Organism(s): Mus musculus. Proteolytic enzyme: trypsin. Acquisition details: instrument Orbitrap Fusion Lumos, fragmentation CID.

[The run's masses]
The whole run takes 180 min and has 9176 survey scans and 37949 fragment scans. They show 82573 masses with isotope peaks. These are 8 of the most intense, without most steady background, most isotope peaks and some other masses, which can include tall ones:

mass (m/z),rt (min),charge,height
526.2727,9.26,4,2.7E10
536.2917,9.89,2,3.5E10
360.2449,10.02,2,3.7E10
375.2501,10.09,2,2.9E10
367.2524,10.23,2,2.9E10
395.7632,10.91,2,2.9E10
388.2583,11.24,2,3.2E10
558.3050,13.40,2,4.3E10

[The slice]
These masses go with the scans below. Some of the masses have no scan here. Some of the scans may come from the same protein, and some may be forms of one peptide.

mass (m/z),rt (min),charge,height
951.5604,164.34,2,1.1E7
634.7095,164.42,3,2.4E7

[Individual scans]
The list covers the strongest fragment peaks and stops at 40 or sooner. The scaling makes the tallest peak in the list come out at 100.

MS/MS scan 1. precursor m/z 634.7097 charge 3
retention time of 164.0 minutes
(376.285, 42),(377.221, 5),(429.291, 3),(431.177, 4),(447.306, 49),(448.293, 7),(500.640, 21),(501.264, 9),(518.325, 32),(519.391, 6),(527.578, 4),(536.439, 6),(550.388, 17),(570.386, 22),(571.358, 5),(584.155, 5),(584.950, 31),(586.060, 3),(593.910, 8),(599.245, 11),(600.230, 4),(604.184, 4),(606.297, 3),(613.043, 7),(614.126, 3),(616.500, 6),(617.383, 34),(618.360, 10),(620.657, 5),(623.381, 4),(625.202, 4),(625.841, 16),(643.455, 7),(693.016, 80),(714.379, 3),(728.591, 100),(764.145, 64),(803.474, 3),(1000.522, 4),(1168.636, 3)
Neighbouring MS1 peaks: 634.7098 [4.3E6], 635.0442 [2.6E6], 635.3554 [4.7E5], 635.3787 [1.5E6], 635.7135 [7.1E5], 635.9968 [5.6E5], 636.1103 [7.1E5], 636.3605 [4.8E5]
Peak assignments: y1 +K(+229.16) (376.285) | y2 +A (447.306) | y10 2+ (618.360) | b3 +(+229.16)-INI (570.386) | b7 (1000.522) | b9-H2O (1168.636) | a2 (429.291)
Candidate: (+229.16)-INIPADM(+15.99)VSVVAAK(+229.16)
Conf.: 0.90
Could also be: n/a
From: Nebulin (Neb, A0A571BF58)

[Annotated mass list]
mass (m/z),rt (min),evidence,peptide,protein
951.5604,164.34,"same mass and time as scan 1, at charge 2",(+229.16)-INIPADM(+15.99)VSVVAAK(+229.16),Neb
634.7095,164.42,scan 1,(+229.16)-INIPADM(+15.99)VSVVAAK(+229.16),Neb